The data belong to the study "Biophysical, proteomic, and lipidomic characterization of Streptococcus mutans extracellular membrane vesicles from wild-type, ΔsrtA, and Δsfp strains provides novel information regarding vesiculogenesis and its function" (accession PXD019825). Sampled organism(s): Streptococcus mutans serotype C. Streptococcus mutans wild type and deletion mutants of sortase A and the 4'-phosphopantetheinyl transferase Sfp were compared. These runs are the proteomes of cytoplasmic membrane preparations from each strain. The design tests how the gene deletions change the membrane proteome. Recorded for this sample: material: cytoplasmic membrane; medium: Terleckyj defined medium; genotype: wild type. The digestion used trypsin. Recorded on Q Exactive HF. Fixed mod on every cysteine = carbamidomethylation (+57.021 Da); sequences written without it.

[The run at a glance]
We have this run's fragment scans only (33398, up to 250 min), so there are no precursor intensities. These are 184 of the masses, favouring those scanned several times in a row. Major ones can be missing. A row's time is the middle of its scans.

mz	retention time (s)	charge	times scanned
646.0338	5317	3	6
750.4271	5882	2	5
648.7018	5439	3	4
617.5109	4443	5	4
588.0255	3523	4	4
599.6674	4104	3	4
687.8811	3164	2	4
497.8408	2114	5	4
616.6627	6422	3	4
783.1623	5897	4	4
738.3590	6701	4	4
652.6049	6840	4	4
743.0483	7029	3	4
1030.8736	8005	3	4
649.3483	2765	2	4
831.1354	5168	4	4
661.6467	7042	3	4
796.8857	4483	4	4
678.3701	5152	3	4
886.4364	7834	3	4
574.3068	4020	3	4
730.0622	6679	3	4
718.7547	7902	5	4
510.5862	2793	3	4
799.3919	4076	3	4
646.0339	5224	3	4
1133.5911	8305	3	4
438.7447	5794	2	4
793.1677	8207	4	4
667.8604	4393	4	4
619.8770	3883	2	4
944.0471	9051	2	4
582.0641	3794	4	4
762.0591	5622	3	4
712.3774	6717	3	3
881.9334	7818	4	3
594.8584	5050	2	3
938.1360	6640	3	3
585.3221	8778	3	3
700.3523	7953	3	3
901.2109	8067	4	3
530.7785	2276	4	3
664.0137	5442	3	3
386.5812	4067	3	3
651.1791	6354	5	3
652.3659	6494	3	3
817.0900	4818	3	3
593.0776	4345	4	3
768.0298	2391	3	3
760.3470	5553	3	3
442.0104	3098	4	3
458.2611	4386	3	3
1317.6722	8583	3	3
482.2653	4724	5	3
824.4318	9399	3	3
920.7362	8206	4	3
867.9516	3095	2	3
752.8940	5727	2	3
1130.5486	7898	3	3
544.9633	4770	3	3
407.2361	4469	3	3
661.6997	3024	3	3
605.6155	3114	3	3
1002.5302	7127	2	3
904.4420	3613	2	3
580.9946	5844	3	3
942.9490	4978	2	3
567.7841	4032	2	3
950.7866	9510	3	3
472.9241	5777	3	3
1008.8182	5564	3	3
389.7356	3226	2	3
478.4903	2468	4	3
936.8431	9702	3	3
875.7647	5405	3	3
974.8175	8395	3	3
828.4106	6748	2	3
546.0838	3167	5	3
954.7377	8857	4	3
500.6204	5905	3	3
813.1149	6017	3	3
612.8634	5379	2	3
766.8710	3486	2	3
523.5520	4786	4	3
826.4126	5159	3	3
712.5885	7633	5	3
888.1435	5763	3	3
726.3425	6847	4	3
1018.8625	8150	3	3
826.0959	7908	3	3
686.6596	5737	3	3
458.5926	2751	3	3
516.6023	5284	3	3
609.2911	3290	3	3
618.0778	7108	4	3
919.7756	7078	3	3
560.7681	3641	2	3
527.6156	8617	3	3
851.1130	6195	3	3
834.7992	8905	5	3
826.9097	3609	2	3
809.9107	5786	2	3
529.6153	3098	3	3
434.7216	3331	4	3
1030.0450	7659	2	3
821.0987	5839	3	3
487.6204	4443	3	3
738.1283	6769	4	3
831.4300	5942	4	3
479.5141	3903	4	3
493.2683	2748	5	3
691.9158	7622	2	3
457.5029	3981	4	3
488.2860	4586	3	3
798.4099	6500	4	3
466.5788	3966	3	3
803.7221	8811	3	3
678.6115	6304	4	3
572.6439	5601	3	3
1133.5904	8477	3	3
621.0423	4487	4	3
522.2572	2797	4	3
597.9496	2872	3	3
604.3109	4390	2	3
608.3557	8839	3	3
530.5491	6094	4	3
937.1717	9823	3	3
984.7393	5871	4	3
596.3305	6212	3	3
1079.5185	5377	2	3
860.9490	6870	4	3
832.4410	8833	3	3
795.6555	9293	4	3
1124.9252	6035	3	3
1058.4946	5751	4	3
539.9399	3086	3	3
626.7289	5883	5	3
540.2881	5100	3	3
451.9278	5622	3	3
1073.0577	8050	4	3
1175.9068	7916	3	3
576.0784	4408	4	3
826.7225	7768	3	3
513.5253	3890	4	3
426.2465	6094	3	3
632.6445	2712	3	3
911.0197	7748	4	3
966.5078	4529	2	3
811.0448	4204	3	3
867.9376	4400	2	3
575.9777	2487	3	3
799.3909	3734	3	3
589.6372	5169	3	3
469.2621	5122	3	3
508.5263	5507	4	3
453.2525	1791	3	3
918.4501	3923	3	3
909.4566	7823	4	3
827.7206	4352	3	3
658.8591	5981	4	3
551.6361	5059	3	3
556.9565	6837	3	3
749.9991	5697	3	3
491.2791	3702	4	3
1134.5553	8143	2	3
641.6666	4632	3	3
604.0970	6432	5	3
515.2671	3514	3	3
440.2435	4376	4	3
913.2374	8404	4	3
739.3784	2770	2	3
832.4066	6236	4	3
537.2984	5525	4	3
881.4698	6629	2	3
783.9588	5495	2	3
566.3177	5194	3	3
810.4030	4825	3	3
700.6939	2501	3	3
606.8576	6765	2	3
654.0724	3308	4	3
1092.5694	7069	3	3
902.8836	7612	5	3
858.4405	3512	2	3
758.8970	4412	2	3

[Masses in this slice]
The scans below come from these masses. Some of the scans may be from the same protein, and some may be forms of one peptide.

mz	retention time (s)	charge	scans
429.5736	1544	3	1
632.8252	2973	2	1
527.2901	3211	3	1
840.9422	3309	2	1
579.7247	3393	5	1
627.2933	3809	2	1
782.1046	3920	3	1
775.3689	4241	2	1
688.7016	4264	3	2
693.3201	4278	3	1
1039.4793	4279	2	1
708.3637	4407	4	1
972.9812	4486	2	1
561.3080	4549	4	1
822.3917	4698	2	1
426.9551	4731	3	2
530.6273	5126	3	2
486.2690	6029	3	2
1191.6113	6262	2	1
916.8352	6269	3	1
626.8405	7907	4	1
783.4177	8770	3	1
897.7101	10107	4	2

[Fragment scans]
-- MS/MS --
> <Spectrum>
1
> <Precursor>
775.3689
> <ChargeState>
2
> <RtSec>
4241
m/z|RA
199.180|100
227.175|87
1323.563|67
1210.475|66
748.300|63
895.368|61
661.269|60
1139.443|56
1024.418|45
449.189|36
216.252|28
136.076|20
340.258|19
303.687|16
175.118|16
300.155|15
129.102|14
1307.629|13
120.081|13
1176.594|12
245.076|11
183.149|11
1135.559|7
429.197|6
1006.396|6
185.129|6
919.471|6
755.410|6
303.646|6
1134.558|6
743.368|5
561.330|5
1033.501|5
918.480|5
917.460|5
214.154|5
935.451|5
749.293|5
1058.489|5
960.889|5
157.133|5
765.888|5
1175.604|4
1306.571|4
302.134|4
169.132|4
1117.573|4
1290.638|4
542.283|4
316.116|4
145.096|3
First choice: IILADEFSPDNCR, high, 99%
Assignments:
* 199.180 = a(2)
* 227.175 = b(2)
* 1323.563 = y(11)
* 1210.475 = y(10)
* 748.300 = y(6)
* 895.368 = y(7)
* 661.269 = y(5)
* 1139.443 = y(9)
* 1024.418 = y(8)
* 449.189 = y(3)
* 340.258 = b(3)
* 175.118 = y(1)
* 300.155 = int. LAD
* 120.081 = imm(F)
* 245.076 = int. DE
* 429.197 = int. LADE
* 1006.396 = y(8)-H2O
* 185.129 = int. LA
* 157.133 = int. LA-CO
* 316.116 = int. ADE

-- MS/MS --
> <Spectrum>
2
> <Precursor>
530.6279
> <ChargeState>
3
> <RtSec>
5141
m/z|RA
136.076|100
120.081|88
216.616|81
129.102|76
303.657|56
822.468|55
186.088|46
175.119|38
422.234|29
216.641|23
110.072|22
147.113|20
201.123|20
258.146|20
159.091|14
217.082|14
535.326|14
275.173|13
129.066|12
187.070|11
First choice: GQLNNQISSLIFQK, fairly high, 90%
Assignments:
* 120.081 = imm(F)
* 129.102 = y(1)-H2O
* 822.468 = y(7)
* 186.088 = b(2)
* 422.234 = y(3)
* 147.113 = y(1)
* 258.146 = y(2)-NH3
* 535.326 = y(4)
* 275.173 = y(2)

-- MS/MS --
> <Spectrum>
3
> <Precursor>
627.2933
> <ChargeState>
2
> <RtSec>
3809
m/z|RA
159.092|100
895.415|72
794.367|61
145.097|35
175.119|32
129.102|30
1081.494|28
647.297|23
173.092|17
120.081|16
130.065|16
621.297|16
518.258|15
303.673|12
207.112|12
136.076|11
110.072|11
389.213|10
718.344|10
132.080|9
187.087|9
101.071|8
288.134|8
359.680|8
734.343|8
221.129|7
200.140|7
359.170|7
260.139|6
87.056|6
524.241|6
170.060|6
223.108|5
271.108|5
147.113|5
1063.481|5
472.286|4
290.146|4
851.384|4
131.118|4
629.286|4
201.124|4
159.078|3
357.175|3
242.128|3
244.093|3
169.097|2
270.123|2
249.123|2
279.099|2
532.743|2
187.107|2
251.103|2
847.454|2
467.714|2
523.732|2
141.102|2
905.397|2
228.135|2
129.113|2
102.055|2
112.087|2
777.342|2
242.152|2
First choice: TAWTFEEVDR, high, 99%
Assignments:
* 159.092 = imm(W)
* 895.415 = y(7)
* 794.367 = y(6)
* 145.097 = a(2)
* 175.119 = y(1)
* 1081.494 = y(8)
* 647.297 = y(5)
* 173.092 = b(2)
* 120.081 = imm(F)
* 518.258 = y(4)
* 389.213 = y(3)
* 288.134 = int. WT
* 221.129 = int. TF-CO
* 359.170 = b(3)
* 260.139 = int. WT-CO
* 1063.481 = y(8)-H2O
* 290.146 = y(2)
* 629.286 = y(5)-H2O
* 270.123 = int. WT-H2O
* 249.123 = int. TF
* 532.743 = y(8)-NH3^2+
* 129.113 = imm(R)
* 102.055 = imm(E)
* 112.087 = imm(R-NH3)
* 777.342 = y(6)-NH3

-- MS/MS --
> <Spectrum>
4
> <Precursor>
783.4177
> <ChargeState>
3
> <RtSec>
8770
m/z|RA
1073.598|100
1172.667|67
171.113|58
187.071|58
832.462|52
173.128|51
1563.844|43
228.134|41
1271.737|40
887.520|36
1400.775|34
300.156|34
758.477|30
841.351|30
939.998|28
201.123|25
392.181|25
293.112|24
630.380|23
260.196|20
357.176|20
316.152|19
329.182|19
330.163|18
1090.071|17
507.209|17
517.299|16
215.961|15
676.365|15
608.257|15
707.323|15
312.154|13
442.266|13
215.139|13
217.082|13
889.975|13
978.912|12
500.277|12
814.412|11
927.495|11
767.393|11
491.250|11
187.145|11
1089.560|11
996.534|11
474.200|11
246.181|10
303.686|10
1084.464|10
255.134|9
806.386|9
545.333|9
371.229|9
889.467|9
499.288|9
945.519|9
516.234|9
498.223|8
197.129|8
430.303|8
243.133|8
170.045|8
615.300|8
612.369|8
First choice: GLGELTDVYEVVWEKLQELK, high, 99%
Assignments:
* 1073.598 = y(8)
* 1172.667 = y(9)
* 171.113 = b(2)
* 187.071 = int. GE
* 1563.844 = y(12)
* 228.134 = b(3)
* 1271.737 = y(10)
* 887.520 = y(7)
* 1400.775 = y(11)
* 300.156 = int. LGE
* 758.477 = y(6)
* 939.998 = y(15)^2+
* 392.181 = int. VYE
* 293.112 = int. YE
* 630.380 = y(5)
* 260.196 = y(2)
* 357.176 = b(4)
* 316.152 = int. TDV
* 329.182 = a(4)
* 330.163 = int. LTD
* 507.209 = int. DVYE
* 517.299 = y(4)
* 312.154 = int. LTD-H2O
* 215.139 = int. LT
* 217.082 = int. TD
* 889.975 = y(14)^2+ 13C
* 767.393 = b(8)-H2O
* 491.250 = int. VYEV
* 187.145 = int. LT-CO
* 1089.560 = y(18)^2+
* 996.534 = y(16)^2+
* 371.229 = y(3)-H2O
* 889.467 = y(14)^2+
* 499.288 = y(4)-H2O
* 197.129 = int. LT-H2O
* 243.133 = int. EL
* 612.369 = y(5)-H2O

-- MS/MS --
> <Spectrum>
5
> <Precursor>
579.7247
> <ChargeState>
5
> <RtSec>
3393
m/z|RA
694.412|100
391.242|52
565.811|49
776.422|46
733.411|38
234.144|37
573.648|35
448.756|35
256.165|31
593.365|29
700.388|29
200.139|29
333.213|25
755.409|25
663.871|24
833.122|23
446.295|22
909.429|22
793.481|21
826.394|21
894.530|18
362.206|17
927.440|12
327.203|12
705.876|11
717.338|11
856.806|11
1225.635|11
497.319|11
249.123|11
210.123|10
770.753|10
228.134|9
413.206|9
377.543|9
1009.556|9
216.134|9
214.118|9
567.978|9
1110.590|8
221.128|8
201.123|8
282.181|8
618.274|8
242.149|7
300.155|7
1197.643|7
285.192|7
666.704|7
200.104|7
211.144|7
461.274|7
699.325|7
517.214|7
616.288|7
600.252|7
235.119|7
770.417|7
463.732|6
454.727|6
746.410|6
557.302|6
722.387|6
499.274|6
First choice: ALAAAGLEVTSIRDVTPVPHN[Deamidated]GARPPKR, fairly high, 85% or anything else, very low, 15%
Assignments:
* 391.242 = y(7)^2+
* 565.811 = y(10)^2+
* 776.422 = y(21)^3+
* 733.411 = y(20)^3+
* 448.756 = y(8)^2+
* 256.165 = b(3)
* 700.388 = y(19)^3+
* 755.409 = y(14)-NH3^2+
* 663.871 = y(12)^2+
* 833.122 = y(23)^3+
* 327.203 = b(4)
* 705.876 = y(13)-NH3^2+
* 856.806 = y(24)^3+
* 497.319 = y(4)
* 377.543 = y(10)^3+
* 214.118 = int. AAA
* 242.149 = int. AGL
* 300.155 = int. GLE
* 666.704 = y(18)^3+
* 200.104 = int. AAG
* 557.302 = y(10)-NH3^2+

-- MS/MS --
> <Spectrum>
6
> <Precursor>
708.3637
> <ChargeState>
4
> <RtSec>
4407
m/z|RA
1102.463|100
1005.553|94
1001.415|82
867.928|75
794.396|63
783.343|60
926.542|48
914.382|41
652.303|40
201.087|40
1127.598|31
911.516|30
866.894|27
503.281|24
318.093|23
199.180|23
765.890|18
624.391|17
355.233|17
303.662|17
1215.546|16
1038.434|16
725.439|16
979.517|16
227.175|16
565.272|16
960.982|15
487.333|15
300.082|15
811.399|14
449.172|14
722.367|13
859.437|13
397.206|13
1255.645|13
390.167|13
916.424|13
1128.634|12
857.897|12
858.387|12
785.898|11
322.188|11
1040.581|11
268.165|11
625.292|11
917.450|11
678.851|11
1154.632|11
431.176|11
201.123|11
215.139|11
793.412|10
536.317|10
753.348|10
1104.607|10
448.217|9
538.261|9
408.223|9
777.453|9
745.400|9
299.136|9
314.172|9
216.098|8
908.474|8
First choice: LIQPSQGSVSVFGSSTQSEWTHALKR, fairly high, 90%
Assignments:
* 867.928 = y(15)^2+
* 794.396 = y(14)^2+
* 1127.598 = y(9)
* 911.516 = y(7)
* 199.180 = a(2)
* 765.890 = y(13)^2+
* 624.391 = y(5)
* 355.233 = b(3)
* 725.439 = y(6)
* 979.517 = b(10)-H2O
* 227.175 = b(2)
* 960.982 = y(17)^2+
* 487.333 = y(4)
* 722.367 = y(12)^2+
* 1255.645 = y(10)
* 322.188 = int. HAL
* 917.450 = y(16)^2+
* 678.851 = y(11)^2+
* 793.412 = b(8)-H2O

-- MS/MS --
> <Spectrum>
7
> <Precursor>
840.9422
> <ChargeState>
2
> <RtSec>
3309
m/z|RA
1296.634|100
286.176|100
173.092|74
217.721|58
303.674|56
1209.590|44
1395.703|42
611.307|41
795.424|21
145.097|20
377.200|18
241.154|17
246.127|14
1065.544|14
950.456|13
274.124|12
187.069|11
First choice: TAIVSGSGNVAIYATEK, high, 99%
Assignments:
* 1296.634 = y(13)
* 286.176 = b(3)
* 173.092 = b(2)
* 1209.590 = y(12)
* 1395.703 = y(14)
* 611.307 = y(5)
* 795.424 = y(7)
* 145.097 = a(2)
* 377.200 = y(3)
* 1065.544 = y(10)

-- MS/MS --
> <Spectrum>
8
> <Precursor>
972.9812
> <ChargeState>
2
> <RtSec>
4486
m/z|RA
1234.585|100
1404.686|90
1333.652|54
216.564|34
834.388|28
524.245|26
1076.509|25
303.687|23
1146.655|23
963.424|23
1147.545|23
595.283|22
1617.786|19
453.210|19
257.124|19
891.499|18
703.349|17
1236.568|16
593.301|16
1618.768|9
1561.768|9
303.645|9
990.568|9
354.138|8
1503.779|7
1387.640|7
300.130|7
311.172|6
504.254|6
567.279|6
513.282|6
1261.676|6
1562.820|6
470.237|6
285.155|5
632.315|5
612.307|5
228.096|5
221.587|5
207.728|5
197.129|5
First choice: AANAGGVAVSALEMAQNSQR, high, 99%
Assignments:
* 1234.585 = y(11)
* 1404.686 = y(13)
* 1333.652 = y(12)
* 834.388 = y(7)
* 524.245 = b(7)-NH3
* 1076.509 = y(9)
* 963.424 = y(8)
* 1147.545 = y(10)
* 595.283 = b(8)-NH3
* 1617.786 = y(16)
* 257.124 = b(3)
* 703.349 = y(6)
* 1503.779 = y(14)
* 1387.640 = y(13)-NH3
* 300.130 = int. NAGG
* 504.254 = y(4)
* 285.155 = int. AGGV
* 632.315 = y(5)
* 612.307 = b(8)

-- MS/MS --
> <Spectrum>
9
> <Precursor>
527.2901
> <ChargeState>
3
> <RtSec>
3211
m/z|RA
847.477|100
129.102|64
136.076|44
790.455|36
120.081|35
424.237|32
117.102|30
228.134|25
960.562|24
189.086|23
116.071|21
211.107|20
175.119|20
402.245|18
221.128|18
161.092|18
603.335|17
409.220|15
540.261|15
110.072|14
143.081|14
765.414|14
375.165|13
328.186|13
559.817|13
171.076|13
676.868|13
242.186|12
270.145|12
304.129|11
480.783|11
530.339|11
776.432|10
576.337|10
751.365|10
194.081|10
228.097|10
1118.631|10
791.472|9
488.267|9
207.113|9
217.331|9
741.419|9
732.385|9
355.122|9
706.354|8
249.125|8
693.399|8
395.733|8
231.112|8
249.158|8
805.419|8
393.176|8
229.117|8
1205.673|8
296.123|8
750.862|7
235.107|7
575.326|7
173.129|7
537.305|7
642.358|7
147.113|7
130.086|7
First choice: VQFSSAIGPYKGGLR, high, 99%
Assignments:
* 847.477 = y(8)
* 136.076 = imm(Y)
* 790.455 = y(7)
* 120.081 = imm(F)
* 228.134 = b(2)
* 960.562 = y(9)
* 211.107 = b(2)-NH3
* 175.119 = y(1)
* 402.245 = y(4)
* 603.335 = y(12)^2+
* 559.817 = y(11)^2+
* 676.868 = y(13)^2+
* 480.783 = y(9)^2+
* 530.339 = y(5)
* 1118.631 = y(11)
* 207.113 = int. FS-CO
* 732.385 = y(14)-NH3^2+
* 693.399 = y(6)
* 395.733 = y(7)^2+
* 393.176 = int. FSSA
* 235.107 = int. FS

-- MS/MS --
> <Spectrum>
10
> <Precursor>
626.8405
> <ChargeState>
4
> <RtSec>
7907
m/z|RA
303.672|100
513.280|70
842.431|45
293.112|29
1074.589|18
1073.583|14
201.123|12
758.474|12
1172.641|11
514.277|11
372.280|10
Compared with scan 4, the neutral mass is about 156.10 Da heavier. Recurring here: scan 4's y(6) and y(8). Moved by the same mass: scan 4's b(4) to 513.280 (b(5) here).
First choice: RGLGELTDVYEVVWEKLQELK, low, 60% or anything else, low, 40%
Assignments:
* 513.280 = b(5)
* 842.431 = b(8)
* 293.112 = int. YE
* 1074.589 = y(8) 13C
* 1073.583 = y(8)
* 758.474 = y(6)

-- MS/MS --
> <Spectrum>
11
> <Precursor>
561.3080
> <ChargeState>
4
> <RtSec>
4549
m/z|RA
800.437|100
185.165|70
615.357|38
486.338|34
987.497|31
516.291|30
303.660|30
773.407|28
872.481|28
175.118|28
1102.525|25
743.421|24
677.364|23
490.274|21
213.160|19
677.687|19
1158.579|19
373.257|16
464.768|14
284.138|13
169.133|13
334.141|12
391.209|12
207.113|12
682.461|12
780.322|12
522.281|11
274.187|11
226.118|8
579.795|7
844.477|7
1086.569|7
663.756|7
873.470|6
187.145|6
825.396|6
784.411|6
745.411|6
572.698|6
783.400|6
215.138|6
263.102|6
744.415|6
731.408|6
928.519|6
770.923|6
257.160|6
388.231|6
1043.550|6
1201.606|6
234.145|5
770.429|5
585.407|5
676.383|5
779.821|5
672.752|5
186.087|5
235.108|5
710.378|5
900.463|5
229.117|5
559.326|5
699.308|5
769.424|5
First choice: IVSFRVPWVDDKGQVQVNR, high, 98%
Assignments:
* 800.437 = y(7)
* 185.165 = a(2)
* 615.357 = y(5)
* 516.291 = y(4)
* 175.118 = y(1)
* 743.421 = y(6)
* 677.364 = y(17)^3+
* 490.274 = int. VSFR
* 213.160 = b(2)
* 1158.579 = y(10)
* 464.768 = y(8)^2+
* 284.138 = int. PW
* 391.209 = int. SFR
* 207.113 = int. SF-CO
* 522.281 = y(9)^2+
* 579.795 = y(10)^2+
* 783.400 = y(7)-NH3
* 928.519 = y(8)
* 388.231 = y(3)
* 1043.550 = y(9)
* 186.087 = int. GQ
* 235.108 = int. SF
* 710.378 = y(18)^3+

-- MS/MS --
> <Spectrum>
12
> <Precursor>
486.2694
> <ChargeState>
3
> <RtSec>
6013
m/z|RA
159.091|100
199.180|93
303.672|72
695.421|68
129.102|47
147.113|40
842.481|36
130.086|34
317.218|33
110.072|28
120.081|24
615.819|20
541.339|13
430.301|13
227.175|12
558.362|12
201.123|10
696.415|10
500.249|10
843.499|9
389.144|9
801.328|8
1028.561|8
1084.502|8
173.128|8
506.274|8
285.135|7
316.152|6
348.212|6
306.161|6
First choice: LLSDWFHQIGLK, high, 99%
Assignments:
* 159.091 = imm(W)
* 199.180 = a(2)
* 695.421 = y(6)
* 129.102 = y(1)-H2O
* 147.113 = y(1)
* 842.481 = y(7)
* 130.086 = y(1)-NH3
* 317.218 = y(3)
* 110.072 = imm(H)
* 120.081 = imm(F)
* 615.819 = y(10)^2+
* 541.339 = y(5)-NH3
* 430.301 = y(4)
* 227.175 = b(2)
* 558.362 = y(5)
* 201.123 = int. LS
* 389.144 = int. SDW
* 1028.561 = y(8)
* 173.128 = int. LS-CO
* 506.274 = y(8)-NH3^2+
* 285.135 = int. FH
* 316.152 = int. LSD
* 348.212 = y(6)^2+

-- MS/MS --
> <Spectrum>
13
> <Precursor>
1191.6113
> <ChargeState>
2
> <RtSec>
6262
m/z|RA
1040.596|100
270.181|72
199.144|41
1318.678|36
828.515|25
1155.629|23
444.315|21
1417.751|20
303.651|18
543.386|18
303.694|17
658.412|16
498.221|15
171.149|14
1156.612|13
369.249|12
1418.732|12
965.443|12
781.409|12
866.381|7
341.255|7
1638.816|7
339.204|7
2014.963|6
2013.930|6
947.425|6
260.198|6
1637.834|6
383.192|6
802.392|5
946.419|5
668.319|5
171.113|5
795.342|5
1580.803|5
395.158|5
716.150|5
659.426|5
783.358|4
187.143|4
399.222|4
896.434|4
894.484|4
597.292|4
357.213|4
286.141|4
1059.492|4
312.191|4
First choice: VVAVSDSSGYVYDPDGIDVALLK, high, 99%
Assignments:
* 1040.596 = y(10)
* 270.181 = b(3)
* 199.144 = b(2)
* 1318.678 = y(12)
* 828.515 = y(8)
* 1155.629 = y(11)
* 444.315 = y(4)
* 1417.751 = y(13)
* 543.386 = y(5)
* 658.412 = y(6)
* 498.221 = int. PDGID
* 171.149 = a(2)
* 369.249 = b(4)
* 965.443 = b(10)
* 341.255 = a(4)
* 260.198 = y(2)
* 1637.834 = y(15)
* 383.192 = int. PDGI
* 802.392 = b(9)
* 171.113 = int. VA
* 1580.803 = y(14)
* 395.158 = int. SSGY
* 399.222 = int. IDVA
* 357.213 = int. VAVS
* 286.141 = int. DGI

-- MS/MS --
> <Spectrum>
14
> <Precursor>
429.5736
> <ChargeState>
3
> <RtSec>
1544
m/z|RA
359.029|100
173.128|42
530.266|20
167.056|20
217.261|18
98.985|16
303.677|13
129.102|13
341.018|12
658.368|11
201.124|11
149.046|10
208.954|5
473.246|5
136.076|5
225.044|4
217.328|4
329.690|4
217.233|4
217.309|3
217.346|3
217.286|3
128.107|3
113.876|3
First choice: TVEVTVKGPGSGR, fairly high, 90%
Assignments:
* 173.128 = a(2)
* 530.266 = y(6)
* 658.368 = y(7)
* 201.124 = b(2)
* 473.246 = y(5)
* 329.690 = y(7)^2+

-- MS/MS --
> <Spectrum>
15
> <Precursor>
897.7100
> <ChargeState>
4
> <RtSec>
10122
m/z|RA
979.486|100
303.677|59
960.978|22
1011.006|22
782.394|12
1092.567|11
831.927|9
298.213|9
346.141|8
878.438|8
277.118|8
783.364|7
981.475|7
First choice: VKAQNAHEPEFLQAVEEVFESLIPVFDNYPK, low, 60% or anything else, low, 40%
Assignments:
* 979.486 = y(8)
* 960.978 = b(17)^2+
* 782.394 = b(14)^2+
* 1092.567 = y(9)
* 831.927 = b(15)^2+
* 878.438 = b(8)
* 277.118 = int. EF
* 783.364 = y(6)

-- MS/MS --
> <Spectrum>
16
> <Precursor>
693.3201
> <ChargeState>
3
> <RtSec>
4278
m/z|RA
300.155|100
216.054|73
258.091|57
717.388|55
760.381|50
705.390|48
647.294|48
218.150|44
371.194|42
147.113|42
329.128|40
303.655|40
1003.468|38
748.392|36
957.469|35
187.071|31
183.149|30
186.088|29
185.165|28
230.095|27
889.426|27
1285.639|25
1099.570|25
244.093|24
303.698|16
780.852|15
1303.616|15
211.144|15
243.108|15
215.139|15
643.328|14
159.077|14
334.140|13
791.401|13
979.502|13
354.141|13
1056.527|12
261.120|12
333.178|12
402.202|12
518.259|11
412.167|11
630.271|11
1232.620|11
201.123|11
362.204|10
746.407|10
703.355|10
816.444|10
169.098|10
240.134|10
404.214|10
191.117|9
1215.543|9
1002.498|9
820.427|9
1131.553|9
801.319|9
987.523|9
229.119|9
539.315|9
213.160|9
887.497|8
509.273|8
First choice: ADLAFPCATQNELNEADAK, high, 99%
Assignments:
* 300.155 = b(3)
* 760.381 = y(7)
* 647.294 = y(6)
* 218.150 = y(2)
* 371.194 = b(4)
* 147.113 = y(1)
* 329.128 = int. PCA
* 1003.468 = y(9)
* 187.071 = b(2)
* 889.426 = y(8)
* 780.852 = y(14)^2+
* 1303.616 = y(12)
* 159.077 = a(2)
* 333.178 = y(3)
* 518.259 = b(5)
* 630.271 = y(6)-NH3
* 201.123 = y(2)-NH3
* 404.214 = y(4)
* 1215.543 = y(11)-NH3

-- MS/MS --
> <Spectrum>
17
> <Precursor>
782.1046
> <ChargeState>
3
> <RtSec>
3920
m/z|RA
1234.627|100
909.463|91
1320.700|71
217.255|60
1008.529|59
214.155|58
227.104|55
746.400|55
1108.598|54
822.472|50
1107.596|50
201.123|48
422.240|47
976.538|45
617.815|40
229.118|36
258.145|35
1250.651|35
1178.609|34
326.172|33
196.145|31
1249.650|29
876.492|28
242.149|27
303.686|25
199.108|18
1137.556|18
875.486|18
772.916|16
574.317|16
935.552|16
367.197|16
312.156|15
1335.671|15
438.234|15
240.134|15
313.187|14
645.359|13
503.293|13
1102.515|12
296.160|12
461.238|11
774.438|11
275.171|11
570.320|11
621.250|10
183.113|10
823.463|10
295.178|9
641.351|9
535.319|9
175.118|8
Compared with scan 2, the neutral mass is about 754.43 Da heavier. Recurring here: scan 2's y(2), y(3), y(4) and y(7).
First choice: KEQIAGKGQLNNQISSLIFQK, fairly high, 90%
Assignments:
* 1108.598 = y(20)^2+
* 822.472 = y(7)
* 422.240 = y(3)
* 258.145 = b(2)
* 935.552 = y(8)
* 240.134 = b(2)-H2O
* 275.171 = y(2)
* 570.320 = b(5)
* 641.351 = b(12)^2+
* 535.319 = y(4)
Probable second peptide in the scan: EVTPEVYTAIQDAK, 2+, precursor 782.40. Ions: b(2) 229.118, y(4) 461.238, y(5) 574.317, y(6) 645.359, y(7) 746.400, y(8) 909.463, y(9) 1008.529, y(11) 1234.627, y(12) 1335.671

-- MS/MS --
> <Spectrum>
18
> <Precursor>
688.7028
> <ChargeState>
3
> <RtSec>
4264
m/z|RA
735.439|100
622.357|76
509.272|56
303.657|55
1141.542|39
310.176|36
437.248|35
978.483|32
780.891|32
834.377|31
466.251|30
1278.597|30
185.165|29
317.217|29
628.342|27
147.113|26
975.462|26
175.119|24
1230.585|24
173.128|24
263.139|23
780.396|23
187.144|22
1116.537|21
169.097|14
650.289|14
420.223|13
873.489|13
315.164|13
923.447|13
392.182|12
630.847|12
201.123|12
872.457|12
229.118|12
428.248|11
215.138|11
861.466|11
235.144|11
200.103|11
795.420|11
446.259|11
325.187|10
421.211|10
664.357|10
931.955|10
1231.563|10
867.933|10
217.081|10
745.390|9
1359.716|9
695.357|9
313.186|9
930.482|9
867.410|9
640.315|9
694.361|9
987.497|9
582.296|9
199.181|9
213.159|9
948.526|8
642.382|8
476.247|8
First choice: AKDILTTEDENVIIAQYK, high, 99%
Assignments:
* 735.439 = y(6)
* 622.357 = y(5)
* 509.272 = y(4)
* 310.176 = y(2)
* 147.113 = y(1)
* 1230.585 = b(11)
* 1116.537 = b(10)
* 420.223 = y(3)-H2O
* 315.164 = b(3)
* 428.248 = b(4)
* 421.211 = y(3)-NH3
* 313.186 = int. IAQ
* 987.497 = b(9)
* 642.382 = b(6)
* 476.247 = int. IAQY

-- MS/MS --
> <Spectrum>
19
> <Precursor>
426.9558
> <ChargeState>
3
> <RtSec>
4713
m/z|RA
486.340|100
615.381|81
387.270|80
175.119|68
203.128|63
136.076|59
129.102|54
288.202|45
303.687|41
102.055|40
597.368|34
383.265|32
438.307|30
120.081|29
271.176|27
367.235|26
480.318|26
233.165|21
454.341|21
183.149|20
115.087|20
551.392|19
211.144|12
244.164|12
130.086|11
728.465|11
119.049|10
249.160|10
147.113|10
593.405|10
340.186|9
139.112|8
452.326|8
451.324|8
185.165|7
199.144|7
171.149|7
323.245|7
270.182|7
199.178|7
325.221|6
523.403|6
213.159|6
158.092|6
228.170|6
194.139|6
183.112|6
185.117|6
First choice: VKIIPLEVVLR, high, 99%
Assignments:
* 486.340 = y(4)
* 615.381 = y(5)
* 387.270 = y(3)
* 175.119 = y(1)
* 288.202 = y(2)
* 102.055 = imm(E)
* 597.368 = y(5)-H2O
* 271.176 = y(2)-NH3
* 454.341 = b(4)
* 551.392 = b(5)
* 211.144 = b(2)-NH3
* 728.465 = y(6)
* 340.186 = int. PLE
* 185.165 = int. VL-CO
* 199.144 = int. VV
* 171.149 = int. VV-CO
* 323.245 = b(3)-H2O
* 213.159 = int. VL
* 158.092 = y(1)-NH3
* 228.170 = b(2)
* 194.139 = y(3)^2+

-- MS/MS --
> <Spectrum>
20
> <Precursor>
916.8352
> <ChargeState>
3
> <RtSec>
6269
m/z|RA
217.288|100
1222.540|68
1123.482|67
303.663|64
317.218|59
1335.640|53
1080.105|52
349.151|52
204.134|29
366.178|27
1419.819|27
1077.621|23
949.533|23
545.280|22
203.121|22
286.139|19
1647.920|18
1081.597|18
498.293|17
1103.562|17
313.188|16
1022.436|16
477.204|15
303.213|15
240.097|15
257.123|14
First choice: YGQQLALDNVNLTIQKGEIYGLIGK, fairly high, 90%
Assignments:
* 317.218 = y(3)
* 1080.105 = y(20)^2+
* 349.151 = b(3)
* 204.134 = y(2)
* 1419.819 = y(13)
* 1077.621 = y(10)
* 949.533 = y(9)
* 313.188 = int. QLA
* 477.204 = b(4)

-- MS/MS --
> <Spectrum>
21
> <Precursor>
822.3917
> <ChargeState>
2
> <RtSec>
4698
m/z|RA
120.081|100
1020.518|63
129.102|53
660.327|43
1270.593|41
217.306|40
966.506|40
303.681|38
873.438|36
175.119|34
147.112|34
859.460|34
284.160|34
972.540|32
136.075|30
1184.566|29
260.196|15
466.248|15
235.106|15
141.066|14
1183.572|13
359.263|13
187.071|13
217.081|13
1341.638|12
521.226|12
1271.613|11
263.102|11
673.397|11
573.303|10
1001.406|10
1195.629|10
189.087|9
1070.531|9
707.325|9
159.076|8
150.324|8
First choice: ADFDTQSEDYIVLK, fairly high, 90%
Assignments:
* 120.081 = imm(F)
* 129.102 = y(1)-H2O
* 966.506 = y(8)
* 147.112 = y(1)
* 136.075 = imm(Y)
* 260.196 = y(2)
* 359.263 = y(3)
* 187.071 = b(2)
* 1195.629 = y(10)
* 159.076 = a(2)
Probable second peptide in the scan: STLASYFNVSPETAR, 2+, precursor 821.91. Ions: y(1) 175.119, b(2) 189.087, y(6) 660.327, y(8) 873.438, y(10) 1183.572, y(11) 1270.593, y(12) 1341.638

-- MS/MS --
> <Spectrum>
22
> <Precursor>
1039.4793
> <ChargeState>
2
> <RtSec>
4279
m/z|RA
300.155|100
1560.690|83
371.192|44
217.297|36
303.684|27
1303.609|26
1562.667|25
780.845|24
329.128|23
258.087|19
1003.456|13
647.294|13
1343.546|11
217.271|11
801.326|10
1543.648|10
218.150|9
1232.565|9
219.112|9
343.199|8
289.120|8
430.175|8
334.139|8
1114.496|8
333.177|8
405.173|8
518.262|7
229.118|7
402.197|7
The same neutral mass as scan 16, at another charge and at about the same time. Shared peaks include that scan's b(4), b(5), y(2), y(3), y(6), y(9), y(12) and y(14)^2+.
First choice: ADLAFPCATQNELNEADAK, high, 99%
Assignments:
* 300.155 = b(3)
* 1560.690 = y(14)
* 371.192 = b(4)
* 1303.609 = y(12)
* 780.845 = y(14)^2+
* 329.128 = int. PCA
* 1003.456 = y(9)
* 647.294 = y(6)
* 1543.648 = y(14)-NH3
* 218.150 = y(2)
* 1232.565 = y(11)
* 219.112 = int. AF
* 343.199 = a(4)
* 430.175 = int. PCAT
* 1114.496 = y(10)-NH3
* 333.177 = y(3)
* 518.262 = b(5)
* 229.118 = int. DL

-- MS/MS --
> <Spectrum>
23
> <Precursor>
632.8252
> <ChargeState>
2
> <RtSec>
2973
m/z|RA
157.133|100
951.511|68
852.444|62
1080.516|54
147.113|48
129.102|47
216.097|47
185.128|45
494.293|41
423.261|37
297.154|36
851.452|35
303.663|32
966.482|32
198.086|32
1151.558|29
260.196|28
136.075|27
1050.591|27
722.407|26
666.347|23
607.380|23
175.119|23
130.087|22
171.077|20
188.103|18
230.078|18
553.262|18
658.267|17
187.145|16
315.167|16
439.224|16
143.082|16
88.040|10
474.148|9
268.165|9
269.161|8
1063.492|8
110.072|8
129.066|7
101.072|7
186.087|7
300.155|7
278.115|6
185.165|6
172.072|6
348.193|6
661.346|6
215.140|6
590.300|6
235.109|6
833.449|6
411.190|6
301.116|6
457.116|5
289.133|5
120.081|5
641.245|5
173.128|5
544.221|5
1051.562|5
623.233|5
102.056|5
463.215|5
First choice: LANDEDIAYIK, high, 99%
Assignments:
* 157.133 = a(2)
* 1080.516 = y(9)
* 147.113 = y(1)
* 129.102 = y(1)-H2O
* 185.128 = b(2)
* 494.293 = y(4)
* 423.261 = y(3)
* 851.452 = y(7)
* 966.482 = y(8)
* 1151.558 = y(10)
* 260.196 = y(2)
* 136.075 = imm(Y)
* 722.407 = y(6)
* 607.380 = y(5)
* 130.087 = y(1)-NH3
* 230.078 = int. ND
* 658.267 = b(6)
* 88.040 = imm(D)
* 474.148 = int. NDED
* 1063.492 = y(9)-NH3
* 186.087 = int. AN
* 300.155 = int. DIA
* 348.193 = int. IAY
* 235.109 = int. AY
* 301.116 = int. AND
* 641.245 = b(6)-NH3
* 102.056 = imm(E)
* 463.215 = int. DIAY

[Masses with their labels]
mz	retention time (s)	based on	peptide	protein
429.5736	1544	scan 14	TVEVTVKGPGSGR	rpsK
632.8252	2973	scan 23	LANDEDIAYIK	purC
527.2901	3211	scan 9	VQFSSAIGPYKGGLR	gdhA
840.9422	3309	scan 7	TAIVSGSGNVAIYATEK	gdhA
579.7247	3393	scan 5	ALAAAGLEVTSIRDVTPVPHN[Deamidated]GARPPKR	rpsK
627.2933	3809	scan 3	TAWTFEEVDR	gdhA
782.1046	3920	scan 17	KEQIAGKGQLNNQISSLIFQK	purC
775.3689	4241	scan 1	IILADEFSPDNCR	purC
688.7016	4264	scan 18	AKDILTTEDENVIIAQYK	purC
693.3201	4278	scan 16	ADLAFPCATQNELNEADAK	gdhA
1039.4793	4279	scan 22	ADLAFPCATQNELNEADAK	gdhA
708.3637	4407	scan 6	LIQPSQGSVSVFGSSTQSEWTHALKR	ABC transporter ATP-binding protein (A0AAX1K4Q4)
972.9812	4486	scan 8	AANAGGVAVSALEMAQNSQR	gdhA
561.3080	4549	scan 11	IVSFRVPWVDDKGQVQVNR	gdhA
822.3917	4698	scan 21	ADFDTQSEDYIVLK	ABC transporter ATP-binding protein (A0AAX1K4Q4)
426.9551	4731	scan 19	VKIIPLEVVLR	purC
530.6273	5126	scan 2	GQLNNQISSLIFQK	purC
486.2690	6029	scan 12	LLSDWFHQIGLK	purC
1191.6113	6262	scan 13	VVAVSDSSGYVYDPDGIDVALLK	gdhA
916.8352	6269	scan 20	YGQQLALDNVNLTIQKGEIYGLIGK	ABC transporter ATP-binding protein (A0AAX1K4Q4)
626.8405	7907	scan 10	RGLGELTDVYEVVWEKLQELK (uncertain)	purC, if the peptide is right
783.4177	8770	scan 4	GLGELTDVYEVVWEKLQELK	purC
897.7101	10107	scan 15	VKAQNAHEPEFLQAVEEVFESLIPVFDNYPK (uncertain)	gdhA, if the peptide is right

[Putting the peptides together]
- Scans 1, 2, 4, 12, 17, 18, 19 and 23: 8 peptides of Phosphoribosylaminoimidazole-succinocarboxamide synthase (purC, Q8DWL6). These scans cover residues 11-28, 39-59, 83-93, 141-151, 160-171, 187-199 and 216-235 of its 235 residues. Scan 10 may belong here too.
- Scans 3, 7, 8, 9, 11, 13, 16 and 22: 7 peptides of Glutamate dehydrogenase (gdhA, A0AAX1K488). These scans cover residues 61-79, 83-97, 235-251, 259-281, 316-334 and 372-401 of its 449 residues. Scan 15 may belong here too.
- Scans 5 and 14: 2 peptides of Small ribosomal subunit protein uS11 (rpsK, P59378). These scans cover residues 79-91 and 97-124 of its 127 residues.
- Scans 6, 20 and 21: 3 peptides of ABC transporter ATP-binding protein (IGS65_003065, A0AAX1K4Q4). These scans cover residues 14-38, 53-78 and 219-232 of its 302 residues.